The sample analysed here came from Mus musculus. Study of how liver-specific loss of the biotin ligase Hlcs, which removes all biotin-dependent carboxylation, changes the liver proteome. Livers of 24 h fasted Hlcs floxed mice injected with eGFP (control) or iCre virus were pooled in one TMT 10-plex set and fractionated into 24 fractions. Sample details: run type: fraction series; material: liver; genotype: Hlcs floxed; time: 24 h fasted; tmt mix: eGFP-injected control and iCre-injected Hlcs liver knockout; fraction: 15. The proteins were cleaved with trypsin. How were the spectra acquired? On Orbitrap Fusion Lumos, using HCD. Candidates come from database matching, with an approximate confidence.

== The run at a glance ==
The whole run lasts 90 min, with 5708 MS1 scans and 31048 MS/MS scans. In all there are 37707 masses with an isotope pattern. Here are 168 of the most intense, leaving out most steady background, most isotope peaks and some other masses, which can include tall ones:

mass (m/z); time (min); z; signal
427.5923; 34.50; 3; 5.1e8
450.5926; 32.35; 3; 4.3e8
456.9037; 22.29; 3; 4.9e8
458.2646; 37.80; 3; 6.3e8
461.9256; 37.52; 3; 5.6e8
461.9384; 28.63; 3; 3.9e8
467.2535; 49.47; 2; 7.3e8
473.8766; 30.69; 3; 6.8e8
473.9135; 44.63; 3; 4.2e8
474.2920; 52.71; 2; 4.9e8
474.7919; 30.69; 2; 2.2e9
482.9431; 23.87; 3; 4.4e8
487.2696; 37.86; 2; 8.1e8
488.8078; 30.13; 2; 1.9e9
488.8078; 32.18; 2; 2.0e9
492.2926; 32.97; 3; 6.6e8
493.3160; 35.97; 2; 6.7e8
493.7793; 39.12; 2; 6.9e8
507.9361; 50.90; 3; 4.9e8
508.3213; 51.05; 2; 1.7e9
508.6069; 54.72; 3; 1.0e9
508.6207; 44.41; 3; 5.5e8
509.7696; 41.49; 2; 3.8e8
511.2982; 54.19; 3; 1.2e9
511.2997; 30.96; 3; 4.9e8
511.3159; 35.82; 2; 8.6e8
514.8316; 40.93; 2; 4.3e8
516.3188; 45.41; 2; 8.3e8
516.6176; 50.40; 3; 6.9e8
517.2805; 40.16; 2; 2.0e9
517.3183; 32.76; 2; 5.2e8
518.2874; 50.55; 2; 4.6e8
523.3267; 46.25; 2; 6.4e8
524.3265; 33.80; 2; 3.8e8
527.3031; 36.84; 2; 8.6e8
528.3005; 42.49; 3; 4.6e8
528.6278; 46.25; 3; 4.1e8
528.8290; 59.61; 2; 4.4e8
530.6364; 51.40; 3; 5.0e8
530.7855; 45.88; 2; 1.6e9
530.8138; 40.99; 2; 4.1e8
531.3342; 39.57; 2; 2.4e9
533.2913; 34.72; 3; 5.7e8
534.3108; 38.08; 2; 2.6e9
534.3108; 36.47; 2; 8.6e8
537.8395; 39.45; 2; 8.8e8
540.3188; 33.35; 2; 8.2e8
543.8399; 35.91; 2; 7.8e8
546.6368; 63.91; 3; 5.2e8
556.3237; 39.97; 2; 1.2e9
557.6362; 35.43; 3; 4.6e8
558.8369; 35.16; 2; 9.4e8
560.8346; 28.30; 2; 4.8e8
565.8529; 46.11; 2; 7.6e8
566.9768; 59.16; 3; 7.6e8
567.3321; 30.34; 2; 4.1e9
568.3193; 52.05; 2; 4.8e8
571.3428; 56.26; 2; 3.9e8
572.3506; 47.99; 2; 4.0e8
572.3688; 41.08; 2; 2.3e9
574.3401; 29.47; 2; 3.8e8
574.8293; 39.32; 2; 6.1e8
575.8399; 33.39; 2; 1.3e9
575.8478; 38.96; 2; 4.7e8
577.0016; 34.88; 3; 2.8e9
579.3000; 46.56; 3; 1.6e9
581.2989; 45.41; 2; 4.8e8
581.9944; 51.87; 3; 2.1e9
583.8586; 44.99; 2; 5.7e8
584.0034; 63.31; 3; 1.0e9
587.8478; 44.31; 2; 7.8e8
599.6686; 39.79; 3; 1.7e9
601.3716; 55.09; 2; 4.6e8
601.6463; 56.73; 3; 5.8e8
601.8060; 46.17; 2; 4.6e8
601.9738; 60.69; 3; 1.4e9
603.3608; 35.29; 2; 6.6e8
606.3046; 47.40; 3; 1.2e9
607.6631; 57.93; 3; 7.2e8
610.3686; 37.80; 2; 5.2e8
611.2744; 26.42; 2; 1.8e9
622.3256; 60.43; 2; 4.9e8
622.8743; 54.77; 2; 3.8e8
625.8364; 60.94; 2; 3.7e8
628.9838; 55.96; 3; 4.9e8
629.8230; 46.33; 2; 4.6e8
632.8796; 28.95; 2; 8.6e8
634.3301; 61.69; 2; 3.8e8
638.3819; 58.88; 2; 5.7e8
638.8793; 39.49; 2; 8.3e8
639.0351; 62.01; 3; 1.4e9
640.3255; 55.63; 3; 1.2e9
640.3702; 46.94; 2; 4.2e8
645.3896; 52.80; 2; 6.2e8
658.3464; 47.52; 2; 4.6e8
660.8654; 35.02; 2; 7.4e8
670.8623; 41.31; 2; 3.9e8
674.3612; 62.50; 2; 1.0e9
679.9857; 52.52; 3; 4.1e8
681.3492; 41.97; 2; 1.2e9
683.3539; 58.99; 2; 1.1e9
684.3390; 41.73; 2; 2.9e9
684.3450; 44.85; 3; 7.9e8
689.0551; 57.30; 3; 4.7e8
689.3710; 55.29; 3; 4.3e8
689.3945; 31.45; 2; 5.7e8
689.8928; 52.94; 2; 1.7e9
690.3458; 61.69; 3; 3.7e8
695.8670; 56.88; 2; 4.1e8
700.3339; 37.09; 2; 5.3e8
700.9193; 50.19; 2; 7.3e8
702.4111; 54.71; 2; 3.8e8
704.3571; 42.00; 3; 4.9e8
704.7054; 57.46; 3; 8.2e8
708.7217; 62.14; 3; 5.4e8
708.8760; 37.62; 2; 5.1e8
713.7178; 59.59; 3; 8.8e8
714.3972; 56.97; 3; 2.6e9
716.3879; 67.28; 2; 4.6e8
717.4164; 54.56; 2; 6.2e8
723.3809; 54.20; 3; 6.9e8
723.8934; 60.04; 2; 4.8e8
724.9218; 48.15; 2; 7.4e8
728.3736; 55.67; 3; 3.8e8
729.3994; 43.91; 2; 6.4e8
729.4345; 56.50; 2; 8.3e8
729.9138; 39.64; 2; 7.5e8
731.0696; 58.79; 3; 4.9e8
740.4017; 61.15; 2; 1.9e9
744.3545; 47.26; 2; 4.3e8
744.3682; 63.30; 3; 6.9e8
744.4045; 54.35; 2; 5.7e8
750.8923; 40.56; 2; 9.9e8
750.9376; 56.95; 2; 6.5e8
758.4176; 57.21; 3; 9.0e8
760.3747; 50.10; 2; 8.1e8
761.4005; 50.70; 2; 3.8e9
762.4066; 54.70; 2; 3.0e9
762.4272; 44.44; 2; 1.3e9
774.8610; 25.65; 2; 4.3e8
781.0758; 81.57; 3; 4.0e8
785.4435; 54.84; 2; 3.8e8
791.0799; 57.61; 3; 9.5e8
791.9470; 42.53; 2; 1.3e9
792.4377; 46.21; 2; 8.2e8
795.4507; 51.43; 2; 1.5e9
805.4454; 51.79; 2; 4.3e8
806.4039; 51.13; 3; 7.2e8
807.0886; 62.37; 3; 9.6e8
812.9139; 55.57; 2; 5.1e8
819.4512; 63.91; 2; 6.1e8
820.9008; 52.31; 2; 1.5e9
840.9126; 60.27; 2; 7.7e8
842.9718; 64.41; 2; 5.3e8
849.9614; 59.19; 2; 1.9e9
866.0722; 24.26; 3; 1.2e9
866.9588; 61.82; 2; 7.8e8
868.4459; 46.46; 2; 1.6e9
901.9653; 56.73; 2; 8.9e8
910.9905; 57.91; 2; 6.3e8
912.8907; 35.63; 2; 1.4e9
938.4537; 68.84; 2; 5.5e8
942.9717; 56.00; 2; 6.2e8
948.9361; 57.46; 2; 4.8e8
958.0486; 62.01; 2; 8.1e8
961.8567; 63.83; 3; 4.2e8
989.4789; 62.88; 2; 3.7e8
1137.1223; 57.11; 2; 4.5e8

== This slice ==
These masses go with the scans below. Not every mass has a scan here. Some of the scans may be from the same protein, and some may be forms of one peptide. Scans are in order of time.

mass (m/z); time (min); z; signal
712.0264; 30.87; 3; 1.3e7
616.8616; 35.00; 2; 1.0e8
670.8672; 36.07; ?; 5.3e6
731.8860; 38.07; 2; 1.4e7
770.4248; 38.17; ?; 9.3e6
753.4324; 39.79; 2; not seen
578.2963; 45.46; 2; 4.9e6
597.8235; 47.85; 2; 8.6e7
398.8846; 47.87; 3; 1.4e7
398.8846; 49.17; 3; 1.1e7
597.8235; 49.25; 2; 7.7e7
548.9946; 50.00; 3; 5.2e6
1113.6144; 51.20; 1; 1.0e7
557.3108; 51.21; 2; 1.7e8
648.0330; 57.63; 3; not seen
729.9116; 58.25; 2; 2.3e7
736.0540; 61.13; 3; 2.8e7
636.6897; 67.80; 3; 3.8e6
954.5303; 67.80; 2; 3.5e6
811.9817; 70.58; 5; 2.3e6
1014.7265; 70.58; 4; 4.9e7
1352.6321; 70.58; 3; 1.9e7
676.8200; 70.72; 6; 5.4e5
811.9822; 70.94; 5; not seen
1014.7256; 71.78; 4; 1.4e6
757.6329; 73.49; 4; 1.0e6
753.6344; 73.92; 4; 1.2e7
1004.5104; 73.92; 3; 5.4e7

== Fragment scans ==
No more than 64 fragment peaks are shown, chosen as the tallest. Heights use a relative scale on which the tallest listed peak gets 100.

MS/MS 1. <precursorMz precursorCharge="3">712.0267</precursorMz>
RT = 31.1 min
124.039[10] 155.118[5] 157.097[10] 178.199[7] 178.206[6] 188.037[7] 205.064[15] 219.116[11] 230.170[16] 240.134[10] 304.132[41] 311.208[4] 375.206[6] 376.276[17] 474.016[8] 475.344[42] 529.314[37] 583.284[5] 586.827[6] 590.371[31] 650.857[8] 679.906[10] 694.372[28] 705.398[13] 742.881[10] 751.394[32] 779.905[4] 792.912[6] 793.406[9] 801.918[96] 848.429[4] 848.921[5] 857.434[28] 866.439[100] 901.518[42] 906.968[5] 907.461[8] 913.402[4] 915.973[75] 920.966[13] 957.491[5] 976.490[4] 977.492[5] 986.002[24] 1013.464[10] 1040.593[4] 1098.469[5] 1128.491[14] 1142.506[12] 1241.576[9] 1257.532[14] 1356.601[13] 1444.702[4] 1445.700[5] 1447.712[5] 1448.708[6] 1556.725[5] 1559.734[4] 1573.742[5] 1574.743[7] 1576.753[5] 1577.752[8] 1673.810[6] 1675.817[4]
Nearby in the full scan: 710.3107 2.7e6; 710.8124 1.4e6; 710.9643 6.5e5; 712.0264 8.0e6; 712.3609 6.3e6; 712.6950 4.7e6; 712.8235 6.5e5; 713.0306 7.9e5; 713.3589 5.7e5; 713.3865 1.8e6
Candidate: VGM(ox)VETNSQDRPVDDVK(tmt)
Chance of being right: 0.99
Close rivals: none found
From: Peptidyl-prolyl cis-trans isomerase-like 1 (Ppil1, Q9D0W5)
What each peak is: {"157.10": "b2", "205.06": "internal-GM(ox)", "230.17": "cleaved tag", "240.13": "b3-CH4SO", "304.13": "b3", "376.28": "y1", "475.34": "y2", "529.31": "y7 2+", "586.83": "y8 2+", "590.37": "y3", "650.86": "y9 2+", "694.37": "y10 2+", "705.40": "y4", "742.88": "y11-NH3 2+", "751.39": "y11 2+", "792.91": "y12-H2O 2+", "793.41": "y12-NH3 2+", "801.92": "y12 2+", "857.43": "y13-H2O 2+", "866.44": "y13 2+", "901.52": "y6", "906.97": "y14-H2O 2+", "907.46": "y14-NH3 2+", "915.97": "y14 2+", "1040.59": "y7-NH3"}

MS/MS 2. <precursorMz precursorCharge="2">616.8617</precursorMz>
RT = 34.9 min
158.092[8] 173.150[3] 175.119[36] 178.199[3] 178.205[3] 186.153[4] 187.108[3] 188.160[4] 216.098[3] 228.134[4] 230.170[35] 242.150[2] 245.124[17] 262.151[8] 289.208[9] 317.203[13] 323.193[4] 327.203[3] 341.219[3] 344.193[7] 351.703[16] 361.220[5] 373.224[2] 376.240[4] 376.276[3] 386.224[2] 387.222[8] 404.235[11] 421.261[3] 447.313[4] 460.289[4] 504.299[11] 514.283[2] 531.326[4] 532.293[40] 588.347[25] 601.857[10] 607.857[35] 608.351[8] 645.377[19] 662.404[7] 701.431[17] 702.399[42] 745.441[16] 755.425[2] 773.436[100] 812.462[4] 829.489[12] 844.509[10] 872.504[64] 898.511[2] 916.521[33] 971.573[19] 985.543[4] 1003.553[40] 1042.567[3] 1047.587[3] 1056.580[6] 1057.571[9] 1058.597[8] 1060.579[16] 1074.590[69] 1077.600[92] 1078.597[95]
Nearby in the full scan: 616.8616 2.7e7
Candidate: (tmt)-SSQIGAVVSR
Chance of being right: 0.99
Close rivals: none found
From: Pyridoxine-5'-phosphate oxidase (Pnpo, Q91XF0)
What each peak is: {"158.09": "y1-NH3", "175.12": "y1", "187.11": "internal-VS", "216.10": "internal-SQ", "228.13": "internal-GAV", "230.17": "cleaved tag", "242.15": "internal-QI", "245.12": "y2-NH3", "262.15": "y2", "289.21": "a1", "317.20": "b1", "327.20": "internal-GAVV", "341.22": "internal-IGAV", "344.19": "y3-NH3", "361.22": "y3", "376.24": "a2", "386.22": "b2-H2O", "404.24": "b2", "460.29": "y4", "504.30": "a3", "514.28": "b3-H2O", "531.33": "y5", "532.29": "b3", "588.35": "y6", "607.86": "parent-H2O 2+", "608.35": "parent-NH3 2+", "645.38": "b4", "701.43": "y7", "702.40": "b5", "745.44": "a6", "755.43": "b6-H2O", "773.44": "b6", "812.46": "y8-NH3", "829.49": "y8", "844.51": "a7", "872.50": "b7", "898.51": "y9-H2O", "916.52": "y9", "971.57": "b8", "1058.60": "b9"}

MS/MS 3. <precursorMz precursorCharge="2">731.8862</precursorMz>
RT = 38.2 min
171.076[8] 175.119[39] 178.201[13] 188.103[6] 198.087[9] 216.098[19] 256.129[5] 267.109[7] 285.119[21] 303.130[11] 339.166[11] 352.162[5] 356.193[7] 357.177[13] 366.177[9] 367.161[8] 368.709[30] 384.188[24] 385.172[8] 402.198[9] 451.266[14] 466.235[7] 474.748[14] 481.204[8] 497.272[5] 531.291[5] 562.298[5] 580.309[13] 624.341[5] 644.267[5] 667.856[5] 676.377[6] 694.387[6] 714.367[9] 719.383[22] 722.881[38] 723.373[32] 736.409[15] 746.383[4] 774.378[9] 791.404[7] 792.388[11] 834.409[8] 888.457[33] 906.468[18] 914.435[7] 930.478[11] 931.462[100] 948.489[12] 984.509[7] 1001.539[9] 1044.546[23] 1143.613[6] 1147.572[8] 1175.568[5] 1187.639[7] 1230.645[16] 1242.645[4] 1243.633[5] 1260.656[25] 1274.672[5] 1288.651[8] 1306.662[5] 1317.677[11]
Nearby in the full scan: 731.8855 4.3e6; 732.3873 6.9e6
Candidate: QSSVIPDREYLR
Chance of being right: 0.99
Close rivals: none found
From: Pyridoxine-5'-phosphate oxidase (Pnpo, Q91XF0)
What each peak is: {"175.12": "y1", "188.10": "a2", "198.09": "b2-H2O", "216.10": "b2", "285.12": "b3-H2O", "303.13": "b3", "384.19": "b4-H2O", "385.17": "b4-NH3", "402.20": "b4", "451.27": "y3", "466.24": "y7-NH3 2+", "474.75": "y7 2+", "497.27": "b5-H2O", "531.29": "y8 2+", "562.30": "y4-H2O", "580.31": "y4", "624.34": "y10 2+", "667.86": "y11 2+", "719.38": "y5-NH3", "722.88": "parent-H2O 2+", "723.37": "parent-NH3 2+", "736.41": "y5", "774.38": "internal-PDREYL", "834.41": "y6-NH3", "930.48": "y7-H2O", "931.46": "y7-NH3", "948.49": "y7", "1044.55": "y8-NH3", "1143.61": "y9-NH3", "1147.57": "a10", "1175.57": "b10", "1230.65": "y10-NH3", "1260.66": "a11", "1288.65": "b11", "1317.68": "y11-NH3"}

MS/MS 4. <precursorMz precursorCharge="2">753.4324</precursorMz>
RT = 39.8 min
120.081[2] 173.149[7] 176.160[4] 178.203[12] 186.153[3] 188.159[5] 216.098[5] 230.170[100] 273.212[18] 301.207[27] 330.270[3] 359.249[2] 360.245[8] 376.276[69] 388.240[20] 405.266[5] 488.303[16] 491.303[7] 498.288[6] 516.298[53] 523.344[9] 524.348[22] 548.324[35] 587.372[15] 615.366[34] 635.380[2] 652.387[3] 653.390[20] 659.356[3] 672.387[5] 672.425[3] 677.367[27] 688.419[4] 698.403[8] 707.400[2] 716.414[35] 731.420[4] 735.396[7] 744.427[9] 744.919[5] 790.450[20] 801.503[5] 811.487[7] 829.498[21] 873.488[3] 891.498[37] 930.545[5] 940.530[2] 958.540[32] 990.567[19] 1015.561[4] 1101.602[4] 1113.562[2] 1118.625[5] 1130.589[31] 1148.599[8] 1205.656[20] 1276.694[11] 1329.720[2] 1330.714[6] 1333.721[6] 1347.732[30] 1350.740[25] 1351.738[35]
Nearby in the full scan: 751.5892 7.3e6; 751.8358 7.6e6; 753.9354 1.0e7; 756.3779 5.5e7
Candidate: (tmt)-ASQVTLEGDK(tmt)
Chance of being right: 0.99
Close rivals: none found
From: Electron transfer flavoprotein subunit beta (Etfb, Q9DCW4)
What each peak is: {"216.10": "internal-SQ", "230.17": "cleaved tag", "273.21": "a1", "301.21": "b1", "359.25": "y1-NH3", "360.25": "a2", "376.28": "y1", "388.24": "b2", "488.30": "a3", "491.30": "y2", "498.29": "b3-H2O", "516.30": "b3", "548.32": "y3", "587.37": "a4", "615.37": "b4", "659.36": "y4-H2O", "677.37": "y4", "688.42": "a5", "698.40": "b5-H2O", "716.41": "b5", "744.43": "parent-H2O 2+", "744.92": "parent-NH3 2+", "790.45": "y5", "801.50": "a6", "811.49": "b6-H2O", "829.50": "b6", "873.49": "y6-H2O", "891.50": "y6", "930.55": "a7", "940.53": "b7-H2O", "958.54": "b7", "990.57": "y7", "1015.56": "b8", "1101.60": "y8-NH3", "1113.56": "b9-NH3", "1118.63": "y8", "1130.59": "b9", "1205.66": "y9"}

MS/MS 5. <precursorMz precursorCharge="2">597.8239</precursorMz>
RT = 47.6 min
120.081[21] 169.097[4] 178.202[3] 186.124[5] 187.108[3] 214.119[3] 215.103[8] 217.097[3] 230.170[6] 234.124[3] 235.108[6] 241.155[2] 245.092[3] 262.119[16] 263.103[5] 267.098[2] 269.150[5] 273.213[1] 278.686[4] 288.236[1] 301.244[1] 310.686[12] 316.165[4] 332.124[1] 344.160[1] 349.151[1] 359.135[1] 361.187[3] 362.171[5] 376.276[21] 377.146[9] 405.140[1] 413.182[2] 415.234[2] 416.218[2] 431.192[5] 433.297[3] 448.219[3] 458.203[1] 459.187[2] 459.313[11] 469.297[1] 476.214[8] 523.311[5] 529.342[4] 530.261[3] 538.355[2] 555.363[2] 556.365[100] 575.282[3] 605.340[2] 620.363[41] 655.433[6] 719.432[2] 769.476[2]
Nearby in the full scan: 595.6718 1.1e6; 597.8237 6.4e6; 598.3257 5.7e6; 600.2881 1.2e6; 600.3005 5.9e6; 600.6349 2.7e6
Candidate: VDFNVPM(ox)K(tmt)
Chance of being right: 0.99
Close rivals: none found
From: Phosphoglycerate kinase 1 (Pgk1, P09411) (or a close relative)
What each peak is: {"120.08": "imm(F)", "187.11": "a2", "215.10": "b2", "230.17": "cleaved tag", "344.16": "b3-H2O", "361.19": "internal-FNV", "362.17": "b3", "376.28": "y1", "377.15": "internal-DFN", "448.22": "a4", "458.20": "b4-H2O", "459.19": "b4-NH3", "459.31": "y2-CH4SO", "476.21": "b4", "523.31": "y2", "556.37": "y3-CH4SO", "575.28": "b5", "620.36": "y3", "655.43": "y4-CH4SO", "719.43": "y4", "769.48": "y5-CH4SO"}

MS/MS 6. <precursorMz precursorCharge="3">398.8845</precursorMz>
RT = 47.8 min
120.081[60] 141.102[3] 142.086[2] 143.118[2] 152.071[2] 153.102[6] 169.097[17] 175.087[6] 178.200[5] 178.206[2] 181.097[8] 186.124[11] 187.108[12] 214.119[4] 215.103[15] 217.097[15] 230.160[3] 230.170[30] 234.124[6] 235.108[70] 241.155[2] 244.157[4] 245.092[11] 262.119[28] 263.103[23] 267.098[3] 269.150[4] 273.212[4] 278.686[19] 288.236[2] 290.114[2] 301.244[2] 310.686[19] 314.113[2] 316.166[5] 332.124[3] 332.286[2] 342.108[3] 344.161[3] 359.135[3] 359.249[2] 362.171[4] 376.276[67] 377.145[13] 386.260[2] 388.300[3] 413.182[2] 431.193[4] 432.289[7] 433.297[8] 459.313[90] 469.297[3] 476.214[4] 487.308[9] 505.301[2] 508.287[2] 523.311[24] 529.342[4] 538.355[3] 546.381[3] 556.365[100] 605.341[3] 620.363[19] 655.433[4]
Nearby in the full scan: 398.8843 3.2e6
The same neutral mass as scan 5, at another charge and at about the same time. The peaks in common include that scan's b2, b3, b4, y1, y2 and y3.
Candidate: VDFNVPM(ox)K(tmt)
Chance of being right: 0.99
Close rivals: none found
From: Phosphoglycerate kinase 1 (Pgk1, P09411) (or a close relative)
What each peak is: {"120.08": "imm(F)", "187.11": "a2", "215.10": "b2", "230.17": "cleaved tag", "278.69": "y3-CH4SO 2+", "310.69": "y3 2+", "344.16": "b3-H2O", "359.25": "y1-NH3", "362.17": "b3", "376.28": "y1", "377.15": "internal-DFN", "459.31": "y2-CH4SO", "476.21": "b4", "505.30": "y2-H2O", "523.31": "y2", "556.37": "y3-CH4SO", "620.36": "y3", "655.43": "y4-CH4SO"}

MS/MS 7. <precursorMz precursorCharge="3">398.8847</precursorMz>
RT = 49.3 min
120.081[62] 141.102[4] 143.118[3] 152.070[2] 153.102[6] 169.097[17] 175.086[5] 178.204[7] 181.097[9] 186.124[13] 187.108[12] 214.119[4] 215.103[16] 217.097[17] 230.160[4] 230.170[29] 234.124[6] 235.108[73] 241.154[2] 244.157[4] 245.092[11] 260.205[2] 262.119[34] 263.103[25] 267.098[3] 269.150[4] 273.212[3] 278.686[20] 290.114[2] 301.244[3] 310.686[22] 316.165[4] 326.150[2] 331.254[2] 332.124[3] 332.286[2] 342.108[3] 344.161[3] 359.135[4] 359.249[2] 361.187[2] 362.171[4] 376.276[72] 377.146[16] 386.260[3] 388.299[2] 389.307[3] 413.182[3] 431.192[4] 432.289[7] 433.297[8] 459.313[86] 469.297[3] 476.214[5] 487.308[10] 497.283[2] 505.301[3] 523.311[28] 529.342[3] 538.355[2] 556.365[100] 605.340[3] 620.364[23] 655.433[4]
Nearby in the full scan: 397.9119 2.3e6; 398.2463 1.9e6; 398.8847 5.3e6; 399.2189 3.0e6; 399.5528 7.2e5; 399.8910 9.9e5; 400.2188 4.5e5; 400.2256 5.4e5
Same precursor as scan 6, but 2 min later. Shared peaks include scan 6's b2, b3, b4, y1, y2, y3 and y3 2+.
Candidate: VDFNVPM(ox)K(tmt)
Chance of being right: 0.99
Close rivals: none found
From: Phosphoglycerate kinase 1 (Pgk1, P09411) (or a close relative)
What each peak is: {"120.08": "imm(F)", "187.11": "a2", "215.10": "b2", "230.17": "cleaved tag", "278.69": "y3-CH4SO 2+", "310.69": "y3 2+", "344.16": "b3-H2O", "359.25": "y1-NH3", "361.19": "internal-FNV", "362.17": "b3", "376.28": "y1", "377.15": "internal-DFN", "459.31": "y2-CH4SO", "476.21": "b4", "505.30": "y2-H2O", "523.31": "y2", "556.37": "y3-CH4SO", "620.36": "y3", "655.43": "y4-CH4SO"}

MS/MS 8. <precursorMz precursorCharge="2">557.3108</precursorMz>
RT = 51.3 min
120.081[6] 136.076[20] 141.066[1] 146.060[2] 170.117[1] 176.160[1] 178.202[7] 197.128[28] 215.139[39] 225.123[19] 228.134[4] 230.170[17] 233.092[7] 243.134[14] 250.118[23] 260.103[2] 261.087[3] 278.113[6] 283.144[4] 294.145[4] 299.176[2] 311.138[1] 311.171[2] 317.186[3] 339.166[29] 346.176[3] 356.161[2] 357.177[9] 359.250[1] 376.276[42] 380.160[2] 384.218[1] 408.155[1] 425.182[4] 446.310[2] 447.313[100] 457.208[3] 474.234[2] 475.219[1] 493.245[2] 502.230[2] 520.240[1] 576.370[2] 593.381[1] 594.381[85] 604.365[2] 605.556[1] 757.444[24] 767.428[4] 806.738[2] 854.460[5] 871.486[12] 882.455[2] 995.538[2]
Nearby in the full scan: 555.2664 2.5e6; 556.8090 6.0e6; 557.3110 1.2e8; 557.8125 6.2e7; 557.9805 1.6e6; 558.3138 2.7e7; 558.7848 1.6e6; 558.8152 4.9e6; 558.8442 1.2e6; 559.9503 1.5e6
Candidate: ELNYFAK(tmt)
Chance of being right: 0.98
Close rivals: none found
From: Phosphoglycerate kinase 1 (Pgk1, P09411)
What each peak is: {"120.08": "imm(F)", "136.08": "imm(Y)", "215.14": "a2", "225.12": "b2-H2O", "228.13": "internal-LN", "230.17": "cleaved tag", "243.13": "b2", "250.12": "internal-NY-CO", "278.11": "internal-NY", "283.14": "internal-YF-CO", "311.14": "internal-YF", "339.17": "b3-H2O", "357.18": "b3", "359.25": "y1-NH3", "376.28": "y1", "425.18": "internal-NYF", "447.31": "y2", "502.23": "b4-H2O", "520.24": "b4", "576.37": "y3-H2O", "594.38": "y3", "757.44": "y4", "854.46": "y5-NH3", "871.49": "y5"}

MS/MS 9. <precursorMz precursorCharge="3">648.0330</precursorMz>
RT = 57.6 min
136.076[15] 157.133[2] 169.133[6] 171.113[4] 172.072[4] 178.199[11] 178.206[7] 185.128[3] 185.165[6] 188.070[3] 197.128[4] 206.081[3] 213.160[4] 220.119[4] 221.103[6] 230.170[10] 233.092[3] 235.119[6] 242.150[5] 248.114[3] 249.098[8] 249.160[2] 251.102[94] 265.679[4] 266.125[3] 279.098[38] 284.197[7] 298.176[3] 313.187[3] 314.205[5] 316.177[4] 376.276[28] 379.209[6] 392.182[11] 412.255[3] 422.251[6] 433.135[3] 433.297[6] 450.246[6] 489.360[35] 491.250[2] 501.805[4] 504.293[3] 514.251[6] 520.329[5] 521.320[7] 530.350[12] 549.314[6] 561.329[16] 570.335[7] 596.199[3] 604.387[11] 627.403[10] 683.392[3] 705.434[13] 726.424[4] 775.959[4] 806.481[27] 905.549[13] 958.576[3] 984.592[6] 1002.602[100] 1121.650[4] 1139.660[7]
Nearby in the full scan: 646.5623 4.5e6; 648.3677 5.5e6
Candidate: DYIVALQHPVTTDIK(tmt)
Chance of being right: 0.99
Close rivals: none found
From: Bifunctional UDP-N-acetylglucosamine 2-epimerase/N-acetylmannosamine kinase (Gne, Q91WG8)
What each peak is: {"136.08": "imm(Y)", "157.13": "internal-AL-CO", "169.13": "internal-PV-CO", "171.11": "internal-VA", "185.13": "internal-AL", "185.17": "internal-IV-CO", "197.13": "internal-PV", "213.16": "internal-IV", "230.17": "cleaved tag", "235.12": "internal-HP", "242.15": "internal-LQ", "251.10": "a2", "266.13": "internal-QH", "279.10": "b2", "284.20": "internal-IVA", "298.18": "internal-PVT", "313.19": "internal-ALQ", "376.28": "y1", "379.21": "internal-LQH", "392.18": "b3", "412.26": "internal-VALQ", "450.25": "internal-ALQH", "489.36": "y2", "491.25": "b4", "501.81": "y7 2+", "514.25": "internal-PVTTD", "561.33": "y8-H2O 2+", "570.34": "y8 2+", "604.39": "y3", "705.43": "y4", "726.42": "y11 2+", "775.96": "y12 2+", "806.48": "y5", "905.55": "y6", "984.59": "y7-H2O", "1002.60": "y7", "1121.65": "y8-H2O", "1139.66": "y8"}

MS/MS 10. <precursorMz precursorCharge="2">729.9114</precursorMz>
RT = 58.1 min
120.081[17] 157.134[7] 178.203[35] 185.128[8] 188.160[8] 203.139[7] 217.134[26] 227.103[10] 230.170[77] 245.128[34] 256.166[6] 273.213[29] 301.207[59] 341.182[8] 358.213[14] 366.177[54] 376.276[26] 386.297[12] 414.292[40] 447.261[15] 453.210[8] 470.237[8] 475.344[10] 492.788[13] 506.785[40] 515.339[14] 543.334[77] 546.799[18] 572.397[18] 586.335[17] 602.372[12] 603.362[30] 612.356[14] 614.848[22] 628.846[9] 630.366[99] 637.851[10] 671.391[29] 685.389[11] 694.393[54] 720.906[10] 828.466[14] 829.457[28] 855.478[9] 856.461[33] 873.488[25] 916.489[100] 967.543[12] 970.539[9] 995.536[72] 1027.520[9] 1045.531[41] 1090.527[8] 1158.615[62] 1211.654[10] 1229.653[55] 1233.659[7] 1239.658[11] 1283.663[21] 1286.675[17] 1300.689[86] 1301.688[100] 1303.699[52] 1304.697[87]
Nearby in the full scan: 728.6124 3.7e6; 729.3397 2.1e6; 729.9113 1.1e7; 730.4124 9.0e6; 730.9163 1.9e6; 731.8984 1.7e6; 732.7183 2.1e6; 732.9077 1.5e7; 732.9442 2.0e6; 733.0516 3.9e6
Candidate: (tmt)-ALESPERPFLA
Chance of being right: 0.99
Close rivals: none found
From: Phosphoglycerate kinase 1 (Pgk1, P09411)
What each peak is: {"120.08": "imm(F)", "185.13": "y2-H2O", "203.14": "y2", "217.13": "internal-PF-CO", "227.10": "internal-PE", "230.17": "cleaved tag", "245.13": "internal-PF", "273.21": "a1", "301.21": "b1", "358.21": "internal-PFL", "386.30": "a2", "414.29": "b2", "447.26": "y4", "470.24": "internal-SPER", "506.79": "b7 2+", "515.34": "a3", "543.33": "b3", "546.80": "b8-NH3 2+", "586.34": "y5-NH3", "602.37": "a4", "603.36": "y5", "612.36": "b4-H2O", "628.85": "b9 2+", "630.37": "b4", "685.39": "b10 2+", "720.91": "parent-H2O 2+", "828.47": "a6", "829.46": "y7", "856.46": "b6", "916.49": "y8", "995.54": "b7-NH3", "1027.52": "y9-H2O", "1045.53": "y9", "1158.62": "y10", "1239.66": "b9-NH3"}

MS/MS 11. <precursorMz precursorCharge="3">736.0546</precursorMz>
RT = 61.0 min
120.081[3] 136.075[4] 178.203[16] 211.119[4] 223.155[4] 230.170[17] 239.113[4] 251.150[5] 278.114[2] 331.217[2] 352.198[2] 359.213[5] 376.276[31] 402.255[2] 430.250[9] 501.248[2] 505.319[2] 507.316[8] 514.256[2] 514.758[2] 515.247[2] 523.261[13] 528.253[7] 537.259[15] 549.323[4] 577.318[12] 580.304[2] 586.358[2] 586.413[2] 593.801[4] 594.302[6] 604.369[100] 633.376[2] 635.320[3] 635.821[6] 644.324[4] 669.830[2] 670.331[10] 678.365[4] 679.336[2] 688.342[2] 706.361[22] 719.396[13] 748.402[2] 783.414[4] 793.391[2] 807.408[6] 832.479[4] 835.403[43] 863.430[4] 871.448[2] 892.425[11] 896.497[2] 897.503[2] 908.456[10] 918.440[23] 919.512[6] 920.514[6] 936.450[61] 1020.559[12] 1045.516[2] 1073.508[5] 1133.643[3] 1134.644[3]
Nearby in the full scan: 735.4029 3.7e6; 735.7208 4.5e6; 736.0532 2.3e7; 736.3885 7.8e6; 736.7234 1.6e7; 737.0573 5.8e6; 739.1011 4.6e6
Candidate: (tmt)-EAFEETHLTSLDPMK(tmt)
Chance of being right: 0.99
Close rivals: none found
From: Pyridoxine-5'-phosphate oxidase (Pnpo, Q91XF0)
What each peak is: {"120.08": "imm(F)", "211.12": "internal-TH-CO", "223.16": "internal-HL-CO", "230.17": "cleaved tag", "239.11": "internal-TH", "251.15": "internal-HL", "331.22": "a1", "352.20": "internal-THL", "359.21": "b1", "376.28": "y1", "402.26": "a2", "430.25": "b2", "507.32": "y2", "528.25": "b7-H2O 2+", "537.26": "b7 2+", "549.32": "a3", "577.32": "b3", "586.36": "y3-H2O", "593.80": "b8 2+", "594.30": "b8 2+ isotope", "604.37": "y3", "635.32": "b9-H2O 2+", "644.32": "b9 2+", "678.37": "a4", "706.36": "b4", "719.40": "y4", "807.41": "a5", "832.48": "y5", "835.40": "b5", "908.46": "a6", "918.44": "b6-H2O", "919.51": "y6", "920.51": "y6 isotope", "936.45": "b6", "1020.56": "y7", "1045.52": "a7", "1073.51": "b7", "1133.64": "y8", "1134.64": "y8 isotope"}

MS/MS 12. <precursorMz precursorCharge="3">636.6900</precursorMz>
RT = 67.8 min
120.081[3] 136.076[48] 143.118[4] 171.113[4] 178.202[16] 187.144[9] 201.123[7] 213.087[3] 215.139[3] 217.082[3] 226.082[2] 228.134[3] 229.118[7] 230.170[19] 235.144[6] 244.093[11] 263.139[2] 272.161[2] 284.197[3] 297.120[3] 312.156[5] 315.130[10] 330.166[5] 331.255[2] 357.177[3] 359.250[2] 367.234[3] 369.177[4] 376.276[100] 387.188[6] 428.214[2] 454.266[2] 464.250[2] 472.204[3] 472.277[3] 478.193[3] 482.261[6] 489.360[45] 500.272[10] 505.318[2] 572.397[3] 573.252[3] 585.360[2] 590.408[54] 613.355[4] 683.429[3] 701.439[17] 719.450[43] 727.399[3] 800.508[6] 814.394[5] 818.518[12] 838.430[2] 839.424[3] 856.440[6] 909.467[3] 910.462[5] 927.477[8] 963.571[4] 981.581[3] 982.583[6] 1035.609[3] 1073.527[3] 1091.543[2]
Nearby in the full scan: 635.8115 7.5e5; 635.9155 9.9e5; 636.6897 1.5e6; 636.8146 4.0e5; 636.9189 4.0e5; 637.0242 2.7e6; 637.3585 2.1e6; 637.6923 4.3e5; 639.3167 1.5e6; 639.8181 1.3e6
Candidate: LGLTDINEAYVETLK(tmt)
Chance of being right: 0.99
Close rivals: none found
From: Cysteine protease ATG4B (Atg4b, Q8BGE6)
What each peak is: {"136.08": "imm(Y)", "143.12": "a2", "171.11": "b2", "187.14": "internal-LT-CO", "201.12": "internal-DI-CO", "215.14": "internal-LT", "217.08": "internal-TD", "226.08": "internal-NE-H2O", "228.13": "internal-IN", "229.12": "internal-DI", "230.17": "cleaved tag", "235.14": "internal-YV-CO", "244.09": "internal-NE", "263.14": "internal-YV", "272.16": "internal-GLT", "284.20": "b3", "297.12": "internal-NEA-H2O", "312.16": "internal-LTD-H2O", "315.13": "internal-NEA", "330.17": "internal-LTD", "357.18": "internal-INE", "359.25": "y1-NH3", "367.23": "b4-H2O", "376.28": "y1", "387.19": "internal-GLTD", "428.21": "internal-INEA", "472.20": "internal-DINE", "472.28": "a5", "478.19": "internal-NEAY", "482.26": "b5-H2O", "489.36": "y2", "500.27": "b5", "572.40": "y3-H2O", "585.36": "a6", "590.41": "y3", "613.36": "b6", "701.44": "y4-H2O", "719.45": "y4", "727.40": "b7", "800.51": "y5-H2O", "818.52": "y5", "838.43": "b8-H2O", "856.44": "b8", "909.47": "b9-H2O", "927.48": "b9", "963.57": "y6-H2O", "981.58": "y6"}

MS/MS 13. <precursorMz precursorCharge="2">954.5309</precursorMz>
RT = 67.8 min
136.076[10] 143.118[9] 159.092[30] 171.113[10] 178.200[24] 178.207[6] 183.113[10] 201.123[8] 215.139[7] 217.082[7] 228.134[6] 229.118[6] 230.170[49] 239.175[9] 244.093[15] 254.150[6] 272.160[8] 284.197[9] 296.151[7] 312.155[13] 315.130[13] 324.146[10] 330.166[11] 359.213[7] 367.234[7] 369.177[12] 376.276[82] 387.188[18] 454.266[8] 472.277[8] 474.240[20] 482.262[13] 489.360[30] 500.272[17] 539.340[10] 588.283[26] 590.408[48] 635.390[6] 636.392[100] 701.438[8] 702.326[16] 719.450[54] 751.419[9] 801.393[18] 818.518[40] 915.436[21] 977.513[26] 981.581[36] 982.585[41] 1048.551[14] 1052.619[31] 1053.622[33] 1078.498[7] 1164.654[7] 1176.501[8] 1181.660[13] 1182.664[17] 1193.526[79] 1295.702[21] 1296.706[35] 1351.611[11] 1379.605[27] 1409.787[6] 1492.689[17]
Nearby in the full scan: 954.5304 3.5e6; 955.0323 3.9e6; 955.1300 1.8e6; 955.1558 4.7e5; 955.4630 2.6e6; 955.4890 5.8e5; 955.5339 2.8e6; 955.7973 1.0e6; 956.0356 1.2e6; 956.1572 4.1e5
The same neutral mass as scan 12, in a different charge state and at about the same time. Recurring here: that scan's b3, b5, y1, y2, y3, y4, y5 and y6.
Candidate: LGLTDINEAYVETLK(tmt)
Chance of being right: 0.99
Close rivals: none found
From: Cysteine protease ATG4B (Atg4b, Q8BGE6)
What each peak is: {"136.08": "imm(Y)", "143.12": "a2", "171.11": "b2", "230.17": "cleaved tag", "254.15": "internal-GLT-H2O", "272.16": "internal-GLT", "284.20": "b3", "312.16": "internal-LTD-H2O", "315.13": "internal-NEA", "330.17": "internal-LTD", "367.23": "b4-H2O", "376.28": "y1", "387.19": "internal-GLTD", "472.28": "a5", "482.26": "b5-H2O", "489.36": "y2", "500.27": "b5", "590.41": "y3", "701.44": "y4-H2O", "719.45": "y4", "818.52": "y5", "981.58": "y6", "982.59": "y6 isotope", "1052.62": "y7", "1053.62": "y7 isotope", "1181.66": "y8", "1182.66": "y8 isotope", "1295.70": "y9"}

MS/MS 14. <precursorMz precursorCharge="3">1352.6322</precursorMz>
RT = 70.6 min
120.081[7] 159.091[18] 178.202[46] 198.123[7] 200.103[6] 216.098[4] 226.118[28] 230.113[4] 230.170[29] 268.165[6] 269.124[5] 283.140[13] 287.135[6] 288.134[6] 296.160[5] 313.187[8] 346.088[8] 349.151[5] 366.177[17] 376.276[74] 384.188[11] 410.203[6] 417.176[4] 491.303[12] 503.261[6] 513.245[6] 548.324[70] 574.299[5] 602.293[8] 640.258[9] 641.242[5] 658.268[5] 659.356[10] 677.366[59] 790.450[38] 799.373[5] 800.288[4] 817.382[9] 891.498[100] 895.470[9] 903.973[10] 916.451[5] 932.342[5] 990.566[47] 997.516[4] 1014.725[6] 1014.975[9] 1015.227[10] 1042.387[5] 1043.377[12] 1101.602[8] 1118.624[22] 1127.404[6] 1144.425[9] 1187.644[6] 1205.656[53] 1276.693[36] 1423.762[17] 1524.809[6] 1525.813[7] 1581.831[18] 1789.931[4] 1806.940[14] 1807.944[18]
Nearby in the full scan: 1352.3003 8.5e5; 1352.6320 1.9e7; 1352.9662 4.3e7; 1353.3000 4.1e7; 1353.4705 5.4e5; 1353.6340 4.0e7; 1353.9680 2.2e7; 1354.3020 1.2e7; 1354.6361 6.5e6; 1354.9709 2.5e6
Relative to scan 4, the neutral mass is about 2550.02 Da heavier. Recurring here: scan 4's y2, y3, y4, y5, y6, y7, y8 and y9.
Candidate: QAIDDDC(cam)NQTGQM(ox)TAGLLDWPQGTFASQVTLEGDK(tmt)
Chance of being right: 0.95
Close rivals: none found
From: Electron transfer flavoprotein subunit beta (Etfb, Q9DCW4)
What each peak is: {"120.08": "imm(F)", "159.09": "imm(W)", "198.12": "internal-PQ-CO", "200.10": "b2", "216.10": "internal-SQ", "226.12": "internal-PQ", "230.11": "internal-QT", "230.17": "cleaved tag", "269.12": "internal-QTG-H2O", "283.14": "internal-PQG", "287.14": "internal-QTG", "296.16": "b3-NH3", "313.19": "b3", "346.09": "internal-DDD", "376.28": "y1", "384.19": "internal-PQGT", "410.20": "b4-H2O", "491.30": "y2", "548.32": "y3", "602.29": "internal-PQGTFA", "640.26": "b6-H2O", "641.24": "b6-NH3", "658.27": "b6", "659.36": "y4-H2O", "677.37": "y4", "790.45": "y5", "800.29": "b7-H2O", "891.50": "y6", "895.47": "y15-NH3 2+", "903.97": "y15 2+", "932.34": "b8", "990.57": "y7", "1042.39": "b9-H2O", "1043.38": "b9-NH3", "1101.60": "y8-NH3", "1118.62": "y8", "1144.43": "b10-NH3", "1187.64": "y9-H2O", "1205.66": "y9", "1276.69": "y10", "1423.76": "y11", "1524.81": "y12", "1525.81": "y12 isotope", "1581.83": "y13", "1789.93": "y15-NH3", "1806.94": "y15", "1807.94": "y15 isotope"}

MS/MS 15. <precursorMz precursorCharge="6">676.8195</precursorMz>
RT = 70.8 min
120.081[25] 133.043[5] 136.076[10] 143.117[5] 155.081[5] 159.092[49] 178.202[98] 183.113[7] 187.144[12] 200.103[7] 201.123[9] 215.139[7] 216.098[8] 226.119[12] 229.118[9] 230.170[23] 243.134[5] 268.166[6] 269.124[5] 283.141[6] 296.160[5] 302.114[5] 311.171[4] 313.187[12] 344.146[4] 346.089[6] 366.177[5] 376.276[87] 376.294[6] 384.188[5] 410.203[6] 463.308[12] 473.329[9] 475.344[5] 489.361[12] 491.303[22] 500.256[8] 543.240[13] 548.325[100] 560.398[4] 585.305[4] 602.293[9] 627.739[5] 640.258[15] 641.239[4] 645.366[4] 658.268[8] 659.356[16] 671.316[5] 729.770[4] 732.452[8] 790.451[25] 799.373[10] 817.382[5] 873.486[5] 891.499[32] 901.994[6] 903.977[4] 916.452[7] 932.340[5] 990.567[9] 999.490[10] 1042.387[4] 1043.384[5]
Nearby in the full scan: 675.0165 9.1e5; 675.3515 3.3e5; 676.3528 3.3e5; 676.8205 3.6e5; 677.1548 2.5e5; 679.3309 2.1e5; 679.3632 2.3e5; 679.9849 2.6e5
The same neutral mass as scan 14, in a different charge state and at about the same time. Shared peaks include that scan's b8, y1, y2, y3, y5, y6, y7 and y15 2+.
Candidate: QAIDDDC(cam)NQTGQM(ox)TAGLLDWPQGTFASQVTLEGDK(tmt)
Chance of being right: 0.85
Close rivals: none of these (confidence 0.15)
From: Electron transfer flavoprotein subunit beta (Etfb, Q9DCW4)
What each peak is: {"120.08": "imm(F)", "133.04": "imm(C(cam))", "159.09": "imm(W)", "183.11": "internal-VT-H2O", "187.14": "internal-TL-CO", "200.10": "b2", "201.12": "internal-VT", "215.14": "internal-TL", "216.10": "internal-SQ", "226.12": "internal-PQ", "229.12": "internal-ID", "230.17": "cleaved tag", "243.13": "internal-LE", "283.14": "internal-PQG", "296.16": "b3-NH3", "302.11": "internal-DW", "313.19": "b3", "344.15": "internal-IDD", "346.09": "internal-DDD", "376.28": "y1", "384.19": "internal-PQGT", "410.20": "b4-H2O", "491.30": "y2", "543.24": "b5", "548.33": "y3", "602.29": "internal-PQGTFA", "640.26": "b6-H2O", "641.24": "b6-NH3", "658.27": "b6", "659.36": "y4-H2O", "790.45": "y5", "873.49": "y6-H2O", "891.50": "y6", "903.98": "y15 2+", "932.34": "b8", "990.57": "y7", "1042.39": "b9-H2O", "1043.38": "b9-H2O isotope"}

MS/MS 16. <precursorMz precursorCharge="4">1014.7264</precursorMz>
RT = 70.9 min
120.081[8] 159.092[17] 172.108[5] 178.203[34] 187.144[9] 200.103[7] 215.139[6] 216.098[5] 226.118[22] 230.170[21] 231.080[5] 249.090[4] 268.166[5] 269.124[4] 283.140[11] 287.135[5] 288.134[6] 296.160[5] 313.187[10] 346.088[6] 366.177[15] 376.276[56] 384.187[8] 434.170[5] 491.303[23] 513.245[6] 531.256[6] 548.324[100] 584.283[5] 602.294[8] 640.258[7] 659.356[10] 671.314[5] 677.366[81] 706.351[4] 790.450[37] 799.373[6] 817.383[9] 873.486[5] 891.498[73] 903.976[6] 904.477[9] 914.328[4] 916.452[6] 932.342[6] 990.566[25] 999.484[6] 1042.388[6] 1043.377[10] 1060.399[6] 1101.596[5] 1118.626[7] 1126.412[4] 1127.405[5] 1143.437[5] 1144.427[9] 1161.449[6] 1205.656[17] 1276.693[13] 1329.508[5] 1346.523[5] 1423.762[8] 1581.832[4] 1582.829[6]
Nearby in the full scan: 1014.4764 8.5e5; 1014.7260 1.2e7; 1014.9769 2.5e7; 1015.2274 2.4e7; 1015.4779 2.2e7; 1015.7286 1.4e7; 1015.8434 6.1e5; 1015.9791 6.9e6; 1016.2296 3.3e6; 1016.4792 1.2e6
The same neutral mass as scan 14, at another charge and at about the same time. Shared peaks include scan 14's y6, y7, y8, y9, y10, y11, y13 and y15 2+.
Candidate: QAIDDDC(cam)NQTGQM(ox)TAGLLDWPQGTFASQVTLEGDK(tmt)
Chance of being right: 0.90
Close rivals: QAIDDDC(cam)NQTGQMTAGLLDW(ox)PQGTFASQVTLEGDK(tmt) (confidence 0.05)
From: Electron transfer flavoprotein subunit beta (Etfb, Q9DCW4)
What each peak is under the best match: {"120.08": "imm(F)", "159.09": "imm(W)", "172.11": "a2", "187.14": "internal-TL-CO", "200.10": "b2", "215.14": "internal-TL", "216.10": "internal-SQ", "226.12": "internal-PQ", "230.17": "cleaved tag", "231.08": "internal-M(ox)T-H2O", "249.09": "internal-M(ox)T", "269.12": "internal-QTG-H2O", "283.14": "internal-PQG", "287.14": "internal-QTG", "296.16": "b3-NH3", "313.19": "b3", "346.09": "internal-DDD", "376.28": "y1", "384.19": "internal-PQGT", "434.17": "internal-TGQM(ox)", "491.30": "y2", "531.26": "internal-PQGTF", "548.32": "y3", "602.29": "internal-PQGTFA", "640.26": "b6-H2O", "659.36": "y4-H2O", "677.37": "y4", "790.45": "y5", "873.49": "y6-H2O", "891.50": "y6", "903.98": "y15 2+", "904.48": "y15 2+ isotope", "914.33": "b8-H2O", "932.34": "b8", "990.57": "y7", "1042.39": "b9-H2O", "1043.38": "b9-NH3", "1060.40": "b9", "1101.60": "y8-NH3", "1118.63": "y8", "1143.44": "b10-H2O", "1144.43": "b10-NH3", "1161.45": "b10", "1205.66": "y9", "1276.69": "y10", "1329.51": "b12-NH3", "1346.52": "b12", "1423.76": "y11", "1581.83": "y13", "1582.83": "y13 isotope"}

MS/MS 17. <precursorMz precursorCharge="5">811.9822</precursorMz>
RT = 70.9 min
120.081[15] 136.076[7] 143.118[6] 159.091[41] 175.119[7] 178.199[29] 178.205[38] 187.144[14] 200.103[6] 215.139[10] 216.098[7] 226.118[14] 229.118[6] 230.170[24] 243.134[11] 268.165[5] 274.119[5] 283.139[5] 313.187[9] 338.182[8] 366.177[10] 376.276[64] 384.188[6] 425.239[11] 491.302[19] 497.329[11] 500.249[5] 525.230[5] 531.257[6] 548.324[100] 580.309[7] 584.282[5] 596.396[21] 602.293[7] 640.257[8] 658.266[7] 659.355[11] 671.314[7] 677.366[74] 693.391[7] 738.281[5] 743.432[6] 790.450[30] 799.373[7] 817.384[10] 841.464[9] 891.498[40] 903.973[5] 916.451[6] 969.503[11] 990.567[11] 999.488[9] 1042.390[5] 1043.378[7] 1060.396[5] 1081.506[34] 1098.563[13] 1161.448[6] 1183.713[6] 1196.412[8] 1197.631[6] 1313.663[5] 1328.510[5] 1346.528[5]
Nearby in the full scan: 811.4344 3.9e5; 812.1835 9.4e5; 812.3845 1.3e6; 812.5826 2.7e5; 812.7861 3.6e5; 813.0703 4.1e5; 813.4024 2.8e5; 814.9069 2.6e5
Same neutral mass as scan 14, in a different charge state and at about the same time. Shared peaks include that scan's y1, y2, y3, y4, y5, y6, y7 and y15 2+.
Candidate: QAIDDDC(cam)NQTGQM(ox)TAGLLDWPQGTFASQVTLEGDK(tmt)
Chance of being right: 0.85
Close rivals: QAIDDDC(cam)NQTGQMTAGLLDW(ox)PQGTFASQVTLEGDK(tmt) (confidence 0.05)
From: Electron transfer flavoprotein subunit beta (Etfb, Q9DCW4)
What each peak is under the best match: {"120.08": "imm(F)", "159.09": "imm(W)", "187.14": "internal-TL-CO", "200.10": "b2", "215.14": "internal-TL", "216.10": "internal-SQ", "226.12": "internal-PQ", "229.12": "internal-ID", "230.17": "cleaved tag", "243.13": "internal-LE", "283.14": "internal-PQG", "313.19": "b3", "376.28": "y1", "384.19": "internal-PQGT", "491.30": "y2", "525.23": "b5-H2O", "531.26": "internal-PQGTF", "548.32": "y3", "602.29": "internal-PQGTFA", "640.26": "b6-H2O", "658.27": "b6", "659.36": "y4-H2O", "677.37": "y4", "790.45": "y5", "891.50": "y6", "903.97": "y15 2+", "990.57": "y7", "1042.39": "b9-H2O", "1043.38": "b9-NH3", "1060.40": "b9", "1161.45": "b10", "1328.51": "b12-H2O", "1346.53": "b12"}

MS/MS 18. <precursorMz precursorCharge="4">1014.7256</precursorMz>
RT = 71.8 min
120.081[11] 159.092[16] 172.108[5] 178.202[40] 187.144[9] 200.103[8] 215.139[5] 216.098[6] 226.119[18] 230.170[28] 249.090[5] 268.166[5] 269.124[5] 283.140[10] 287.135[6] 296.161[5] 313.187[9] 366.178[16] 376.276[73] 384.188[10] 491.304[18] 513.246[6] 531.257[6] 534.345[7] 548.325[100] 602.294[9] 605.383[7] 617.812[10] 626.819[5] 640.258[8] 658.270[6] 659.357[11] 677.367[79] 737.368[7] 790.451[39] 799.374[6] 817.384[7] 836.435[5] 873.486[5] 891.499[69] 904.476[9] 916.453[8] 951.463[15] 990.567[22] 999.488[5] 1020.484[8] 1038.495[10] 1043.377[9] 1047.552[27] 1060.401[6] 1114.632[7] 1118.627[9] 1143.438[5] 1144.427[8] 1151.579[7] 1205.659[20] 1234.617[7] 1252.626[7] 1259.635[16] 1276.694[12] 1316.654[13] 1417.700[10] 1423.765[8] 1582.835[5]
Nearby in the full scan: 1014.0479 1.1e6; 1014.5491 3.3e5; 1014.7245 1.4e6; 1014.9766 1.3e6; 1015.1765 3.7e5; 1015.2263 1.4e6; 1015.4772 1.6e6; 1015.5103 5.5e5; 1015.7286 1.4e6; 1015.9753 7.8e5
Same neutral mass as scan 15, in a different charge state. Recurring here: scan 15's b3, b6, y1, y2, y3, y5, y6 and y7.
Candidate: QAIDDDC(cam)NQTGQM(ox)TAGLLDWPQGTFASQVTLEGDK(tmt)
Chance of being right: 0.85
Close rivals: none of these (confidence 0.15)
From: Electron transfer flavoprotein subunit beta (Etfb, Q9DCW4)
What each peak is: {"120.08": "imm(F)", "159.09": "imm(W)", "172.11": "a2", "187.14": "internal-TL-CO", "200.10": "b2", "215.14": "internal-TL", "216.10": "internal-SQ", "226.12": "internal-PQ", "230.17": "cleaved tag", "249.09": "internal-M(ox)T", "269.12": "internal-QTG-H2O", "283.14": "internal-PQG", "287.14": "internal-QTG", "296.16": "b3-NH3", "313.19": "b3", "376.28": "y1", "384.19": "internal-PQGT", "491.30": "y2", "531.26": "internal-PQGTF", "548.33": "y3", "602.29": "internal-PQGTFA", "640.26": "b6-H2O", "658.27": "b6", "659.36": "y4-H2O", "677.37": "y4", "790.45": "y5", "873.49": "y6-H2O", "891.50": "y6", "990.57": "y7", "1043.38": "b9-NH3", "1060.40": "b9", "1118.63": "y8", "1143.44": "b10-H2O", "1144.43": "b10-NH3", "1205.66": "y9", "1276.69": "y10", "1423.77": "y11"}

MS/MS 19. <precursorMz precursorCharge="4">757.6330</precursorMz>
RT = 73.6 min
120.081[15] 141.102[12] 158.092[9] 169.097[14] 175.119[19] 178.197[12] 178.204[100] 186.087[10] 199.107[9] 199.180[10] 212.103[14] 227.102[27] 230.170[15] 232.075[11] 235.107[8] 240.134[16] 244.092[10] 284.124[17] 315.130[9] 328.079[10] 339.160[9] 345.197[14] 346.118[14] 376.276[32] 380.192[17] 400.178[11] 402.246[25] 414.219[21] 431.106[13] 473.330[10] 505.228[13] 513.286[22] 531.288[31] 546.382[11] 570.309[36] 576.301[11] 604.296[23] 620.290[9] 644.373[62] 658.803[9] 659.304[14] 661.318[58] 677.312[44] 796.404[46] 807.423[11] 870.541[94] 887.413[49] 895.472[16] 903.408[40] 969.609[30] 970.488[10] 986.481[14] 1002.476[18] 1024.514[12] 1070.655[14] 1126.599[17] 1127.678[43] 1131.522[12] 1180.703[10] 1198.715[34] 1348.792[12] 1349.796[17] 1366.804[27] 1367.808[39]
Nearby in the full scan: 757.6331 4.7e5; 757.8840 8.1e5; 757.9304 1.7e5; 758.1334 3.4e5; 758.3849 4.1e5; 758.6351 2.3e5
Candidate: (tmt)-DC(cam)VGP(ox)EVENAC(cam)ANPAAGTVILLENLR
Chance of being right: 0.55
Close rivals: none of these (confidence 0.45)
From: Phosphoglycerate kinase 1 (Pgk1, P09411), if the peptide is right
What each peak is: {"141.10": "internal-PA-CO", "158.09": "y1-NH3", "169.10": "internal-PA", "175.12": "y1", "186.09": "internal-NA", "212.10": "internal-NP", "230.17": "cleaved tag", "232.08": "internal-AC(cam)", "240.13": "internal-PAA", "244.09": "internal-EN", "315.13": "internal-ENA", "345.20": "b1", "346.12": "internal-NAC(cam)", "402.25": "y3", "505.23": "b2", "531.29": "y4", "576.30": "a3", "604.30": "b3", "644.37": "y5", "661.32": "b4", "870.54": "y7", "903.41": "b6", "969.61": "y8", "1002.48": "b7", "1070.66": "y9", "1127.68": "y10", "1131.52": "b8", "1180.70": "y11-H2O", "1198.72": "y11", "1348.79": "y13-H2O", "1349.80": "y13-H2O isotope", "1366.80": "y13", "1367.81": "y13 isotope"}

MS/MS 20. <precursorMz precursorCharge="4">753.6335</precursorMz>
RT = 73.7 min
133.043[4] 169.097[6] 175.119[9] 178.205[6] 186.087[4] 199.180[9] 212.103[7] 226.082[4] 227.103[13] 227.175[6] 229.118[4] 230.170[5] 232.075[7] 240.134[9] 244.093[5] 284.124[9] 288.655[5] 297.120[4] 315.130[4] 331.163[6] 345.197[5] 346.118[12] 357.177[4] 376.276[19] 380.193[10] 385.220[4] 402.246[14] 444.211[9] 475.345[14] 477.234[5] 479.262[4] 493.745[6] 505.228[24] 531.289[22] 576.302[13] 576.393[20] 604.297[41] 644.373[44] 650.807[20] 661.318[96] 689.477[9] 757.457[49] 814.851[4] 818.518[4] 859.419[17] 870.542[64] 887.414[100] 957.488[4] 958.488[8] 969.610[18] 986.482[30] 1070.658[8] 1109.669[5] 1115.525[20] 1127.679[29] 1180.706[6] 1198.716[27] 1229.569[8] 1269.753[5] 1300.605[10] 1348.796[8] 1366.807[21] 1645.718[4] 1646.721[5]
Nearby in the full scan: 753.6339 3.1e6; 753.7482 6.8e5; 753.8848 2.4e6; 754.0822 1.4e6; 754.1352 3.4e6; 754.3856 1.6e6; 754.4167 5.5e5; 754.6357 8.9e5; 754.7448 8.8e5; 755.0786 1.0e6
Candidate: (tmt)-DC(cam)VGPEVENAC(cam)ANPAAGTVILLENLR
Chance of being right: 0.99
Close rivals: none found
From: Phosphoglycerate kinase 1 (Pgk1, P09411)
What each peak is: {"133.04": "imm(C(cam))", "169.10": "internal-PA", "175.12": "y1", "186.09": "internal-NA", "199.18": "internal-IL-CO", "212.10": "internal-NP", "226.08": "internal-EN-H2O", "227.10": "internal-PE", "227.18": "internal-IL", "229.12": "internal-EV", "230.17": "cleaved tag", "232.08": "internal-AC(cam)", "240.13": "internal-PAA", "244.09": "internal-EN", "284.12": "internal-GPE", "297.12": "internal-ENA-H2O", "315.13": "internal-ENA", "345.20": "b1", "346.12": "internal-NAC(cam)", "357.18": "internal-LEN", "385.22": "y3-NH3", "402.25": "y3", "477.23": "a2", "505.23": "b2", "531.29": "y4", "576.30": "a3", "604.30": "b3", "644.37": "y5", "661.32": "b4", "757.46": "y6", "859.42": "a6", "870.54": "y7", "887.41": "b6", "958.49": "a7", "969.61": "y8", "986.48": "b7", "1070.66": "y9", "1109.67": "y10-H2O", "1115.53": "b8", "1127.68": "y10", "1180.71": "y11-H2O", "1198.72": "y11", "1229.57": "b9", "1269.75": "y12", "1300.61": "b10", "1348.80": "y13-H2O", "1366.81": "y13", "1645.72": "b13", "1646.72": "b13 isotope"}

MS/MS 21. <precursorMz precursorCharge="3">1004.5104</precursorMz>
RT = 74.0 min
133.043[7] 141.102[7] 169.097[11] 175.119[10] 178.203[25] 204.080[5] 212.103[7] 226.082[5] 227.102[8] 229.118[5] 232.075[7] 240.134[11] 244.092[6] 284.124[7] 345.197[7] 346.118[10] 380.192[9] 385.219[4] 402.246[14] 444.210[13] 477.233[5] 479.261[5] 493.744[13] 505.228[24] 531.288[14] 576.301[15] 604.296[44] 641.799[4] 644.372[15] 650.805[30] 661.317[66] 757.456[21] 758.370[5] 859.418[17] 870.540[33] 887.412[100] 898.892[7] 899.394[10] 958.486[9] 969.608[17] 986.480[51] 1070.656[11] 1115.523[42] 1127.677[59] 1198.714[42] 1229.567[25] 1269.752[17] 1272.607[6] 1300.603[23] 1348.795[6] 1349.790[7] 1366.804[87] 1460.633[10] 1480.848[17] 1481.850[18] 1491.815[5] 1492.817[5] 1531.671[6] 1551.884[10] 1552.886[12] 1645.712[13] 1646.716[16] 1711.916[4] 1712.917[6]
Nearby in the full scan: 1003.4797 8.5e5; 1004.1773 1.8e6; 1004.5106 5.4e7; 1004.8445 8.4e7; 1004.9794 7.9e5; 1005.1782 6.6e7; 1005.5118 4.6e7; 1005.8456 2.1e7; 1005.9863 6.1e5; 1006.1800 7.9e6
The same neutral mass as scan 20, in a different charge state and at about the same time. The peaks in common include that scan's y6, y7, y8, y9, y10, y11, y12 and y13.
Candidate: (tmt)-DC(cam)VGPEVENAC(cam)ANPAAGTVILLENLR
Chance of being right: 0.99
Close rivals: none found
From: Phosphoglycerate kinase 1 (Pgk1, P09411)
What each peak is: {"133.04": "imm(C(cam))", "141.10": "internal-PA-CO", "169.10": "internal-PA", "175.12": "y1", "204.08": "internal-AC(cam)-CO", "212.10": "internal-NP", "226.08": "internal-EN-H2O", "227.10": "internal-PE", "229.12": "internal-EV", "232.08": "internal-AC(cam)", "240.13": "internal-PAA", "244.09": "internal-EN", "284.12": "internal-GPE", "345.20": "b1", "346.12": "internal-NAC(cam)", "385.22": "y3-NH3", "402.25": "y3", "477.23": "a2", "505.23": "b2", "531.29": "y4", "576.30": "a3", "604.30": "b3", "644.37": "y5", "661.32": "b4", "757.46": "y6", "758.37": "b5", "859.42": "a6", "870.54": "y7", "887.41": "b6", "958.49": "a7", "969.61": "y8", "986.48": "b7", "1070.66": "y9", "1115.52": "b8", "1127.68": "y10", "1198.71": "y11", "1229.57": "b9", "1269.75": "y12", "1272.61": "a10", "1300.60": "b10", "1348.80": "y13-H2O", "1349.79": "y13-NH3", "1366.80": "y13", "1460.63": "b11", "1480.85": "y14", "1481.85": "y14 isotope", "1531.67": "b12", "1551.88": "y15", "1552.89": "y15 isotope", "1645.71": "b13", "1646.72": "b13 isotope", "1711.92": "y16", "1712.92": "y16 isotope"}

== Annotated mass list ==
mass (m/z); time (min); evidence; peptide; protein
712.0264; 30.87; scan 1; VGM(ox)VETNSQDRPVDDVK(tmt); Ppil1
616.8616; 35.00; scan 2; (tmt)-SSQIGAVVSR; Pnpo
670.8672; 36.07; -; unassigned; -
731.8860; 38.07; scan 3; QSSVIPDREYLR; Pnpo
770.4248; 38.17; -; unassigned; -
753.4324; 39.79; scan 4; (tmt)-ASQVTLEGDK(tmt); Etfb
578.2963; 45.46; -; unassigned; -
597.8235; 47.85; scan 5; VDFNVPM(ox)K(tmt); Pgk1 (or a close relative)
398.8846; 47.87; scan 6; VDFNVPM(ox)K(tmt); Pgk1 (or a close relative)
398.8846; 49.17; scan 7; VDFNVPM(ox)K(tmt); Pgk1 (or a close relative)
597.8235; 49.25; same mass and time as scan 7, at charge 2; VDFNVPM(ox)K(tmt); Pgk1 (or a close relative)
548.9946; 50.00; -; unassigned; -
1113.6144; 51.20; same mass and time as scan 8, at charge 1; ELNYFAK(tmt); Pgk1
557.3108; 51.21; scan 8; ELNYFAK(tmt); Pgk1
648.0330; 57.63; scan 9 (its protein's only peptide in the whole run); DYIVALQHPVTTDIK(tmt); Gne (rests on one peptide)
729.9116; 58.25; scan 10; (tmt)-ALESPERPFLA; Pgk1
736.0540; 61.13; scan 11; (tmt)-EAFEETHLTSLDPMK(tmt); Pnpo
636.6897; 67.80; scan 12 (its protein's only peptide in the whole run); LGLTDINEAYVETLK(tmt); Atg4b (rests on one peptide)
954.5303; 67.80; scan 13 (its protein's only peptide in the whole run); LGLTDINEAYVETLK(tmt); Atg4b (rests on one peptide)
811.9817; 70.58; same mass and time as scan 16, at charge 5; QAIDDDC(cam)NQTGQM(ox)TAGLLDWPQGTFASQVTLEGDK(tmt) (site uncertain); Etfb
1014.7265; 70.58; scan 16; QAIDDDC(cam)NQTGQM(ox)TAGLLDWPQGTFASQVTLEGDK(tmt) (site uncertain); Etfb
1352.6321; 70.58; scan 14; QAIDDDC(cam)NQTGQM(ox)TAGLLDWPQGTFASQVTLEGDK(tmt); Etfb
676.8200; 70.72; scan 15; QAIDDDC(cam)NQTGQM(ox)TAGLLDWPQGTFASQVTLEGDK(tmt); Etfb
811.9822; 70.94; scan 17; QAIDDDC(cam)NQTGQM(ox)TAGLLDWPQGTFASQVTLEGDK(tmt) (site uncertain); Etfb
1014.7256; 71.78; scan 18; QAIDDDC(cam)NQTGQM(ox)TAGLLDWPQGTFASQVTLEGDK(tmt); Etfb
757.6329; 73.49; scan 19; (tmt)-DC(cam)VGP(ox)EVENAC(cam)ANPAAGTVILLENLR (uncertain); Pgk1, if the peptide is right
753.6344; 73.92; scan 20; (tmt)-DC(cam)VGPEVENAC(cam)ANPAAGTVILLENLR; Pgk1
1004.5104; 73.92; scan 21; (tmt)-DC(cam)VGPEVENAC(cam)ANPAAGTVILLENLR; Pgk1

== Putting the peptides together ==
- Scans 2, 3 and 11: 3 peptides of Pyridoxine-5'-phosphate oxidase (Pnpo, Q91XF0). These scans cover residues 46-60 and 164-185 of its 261 residues.
- Scans 4, 14, 15, 16, 17 and 18: 2 peptides of Electron transfer flavoprotein subunit beta (Etfb, Q9DCW4). These scans cover residues 125-159 of its 255 residues.
- Scans 5, 6, 7, 8, 10, 20 and 21: 4 peptides of Phosphoglycerate kinase 1 (Pgk1, P09411). These scans cover residues 23-30, 98-123 and 193-210 of its 417 residues. 1 of the peptides could also come from a close relative. Scan 19 may belong here too.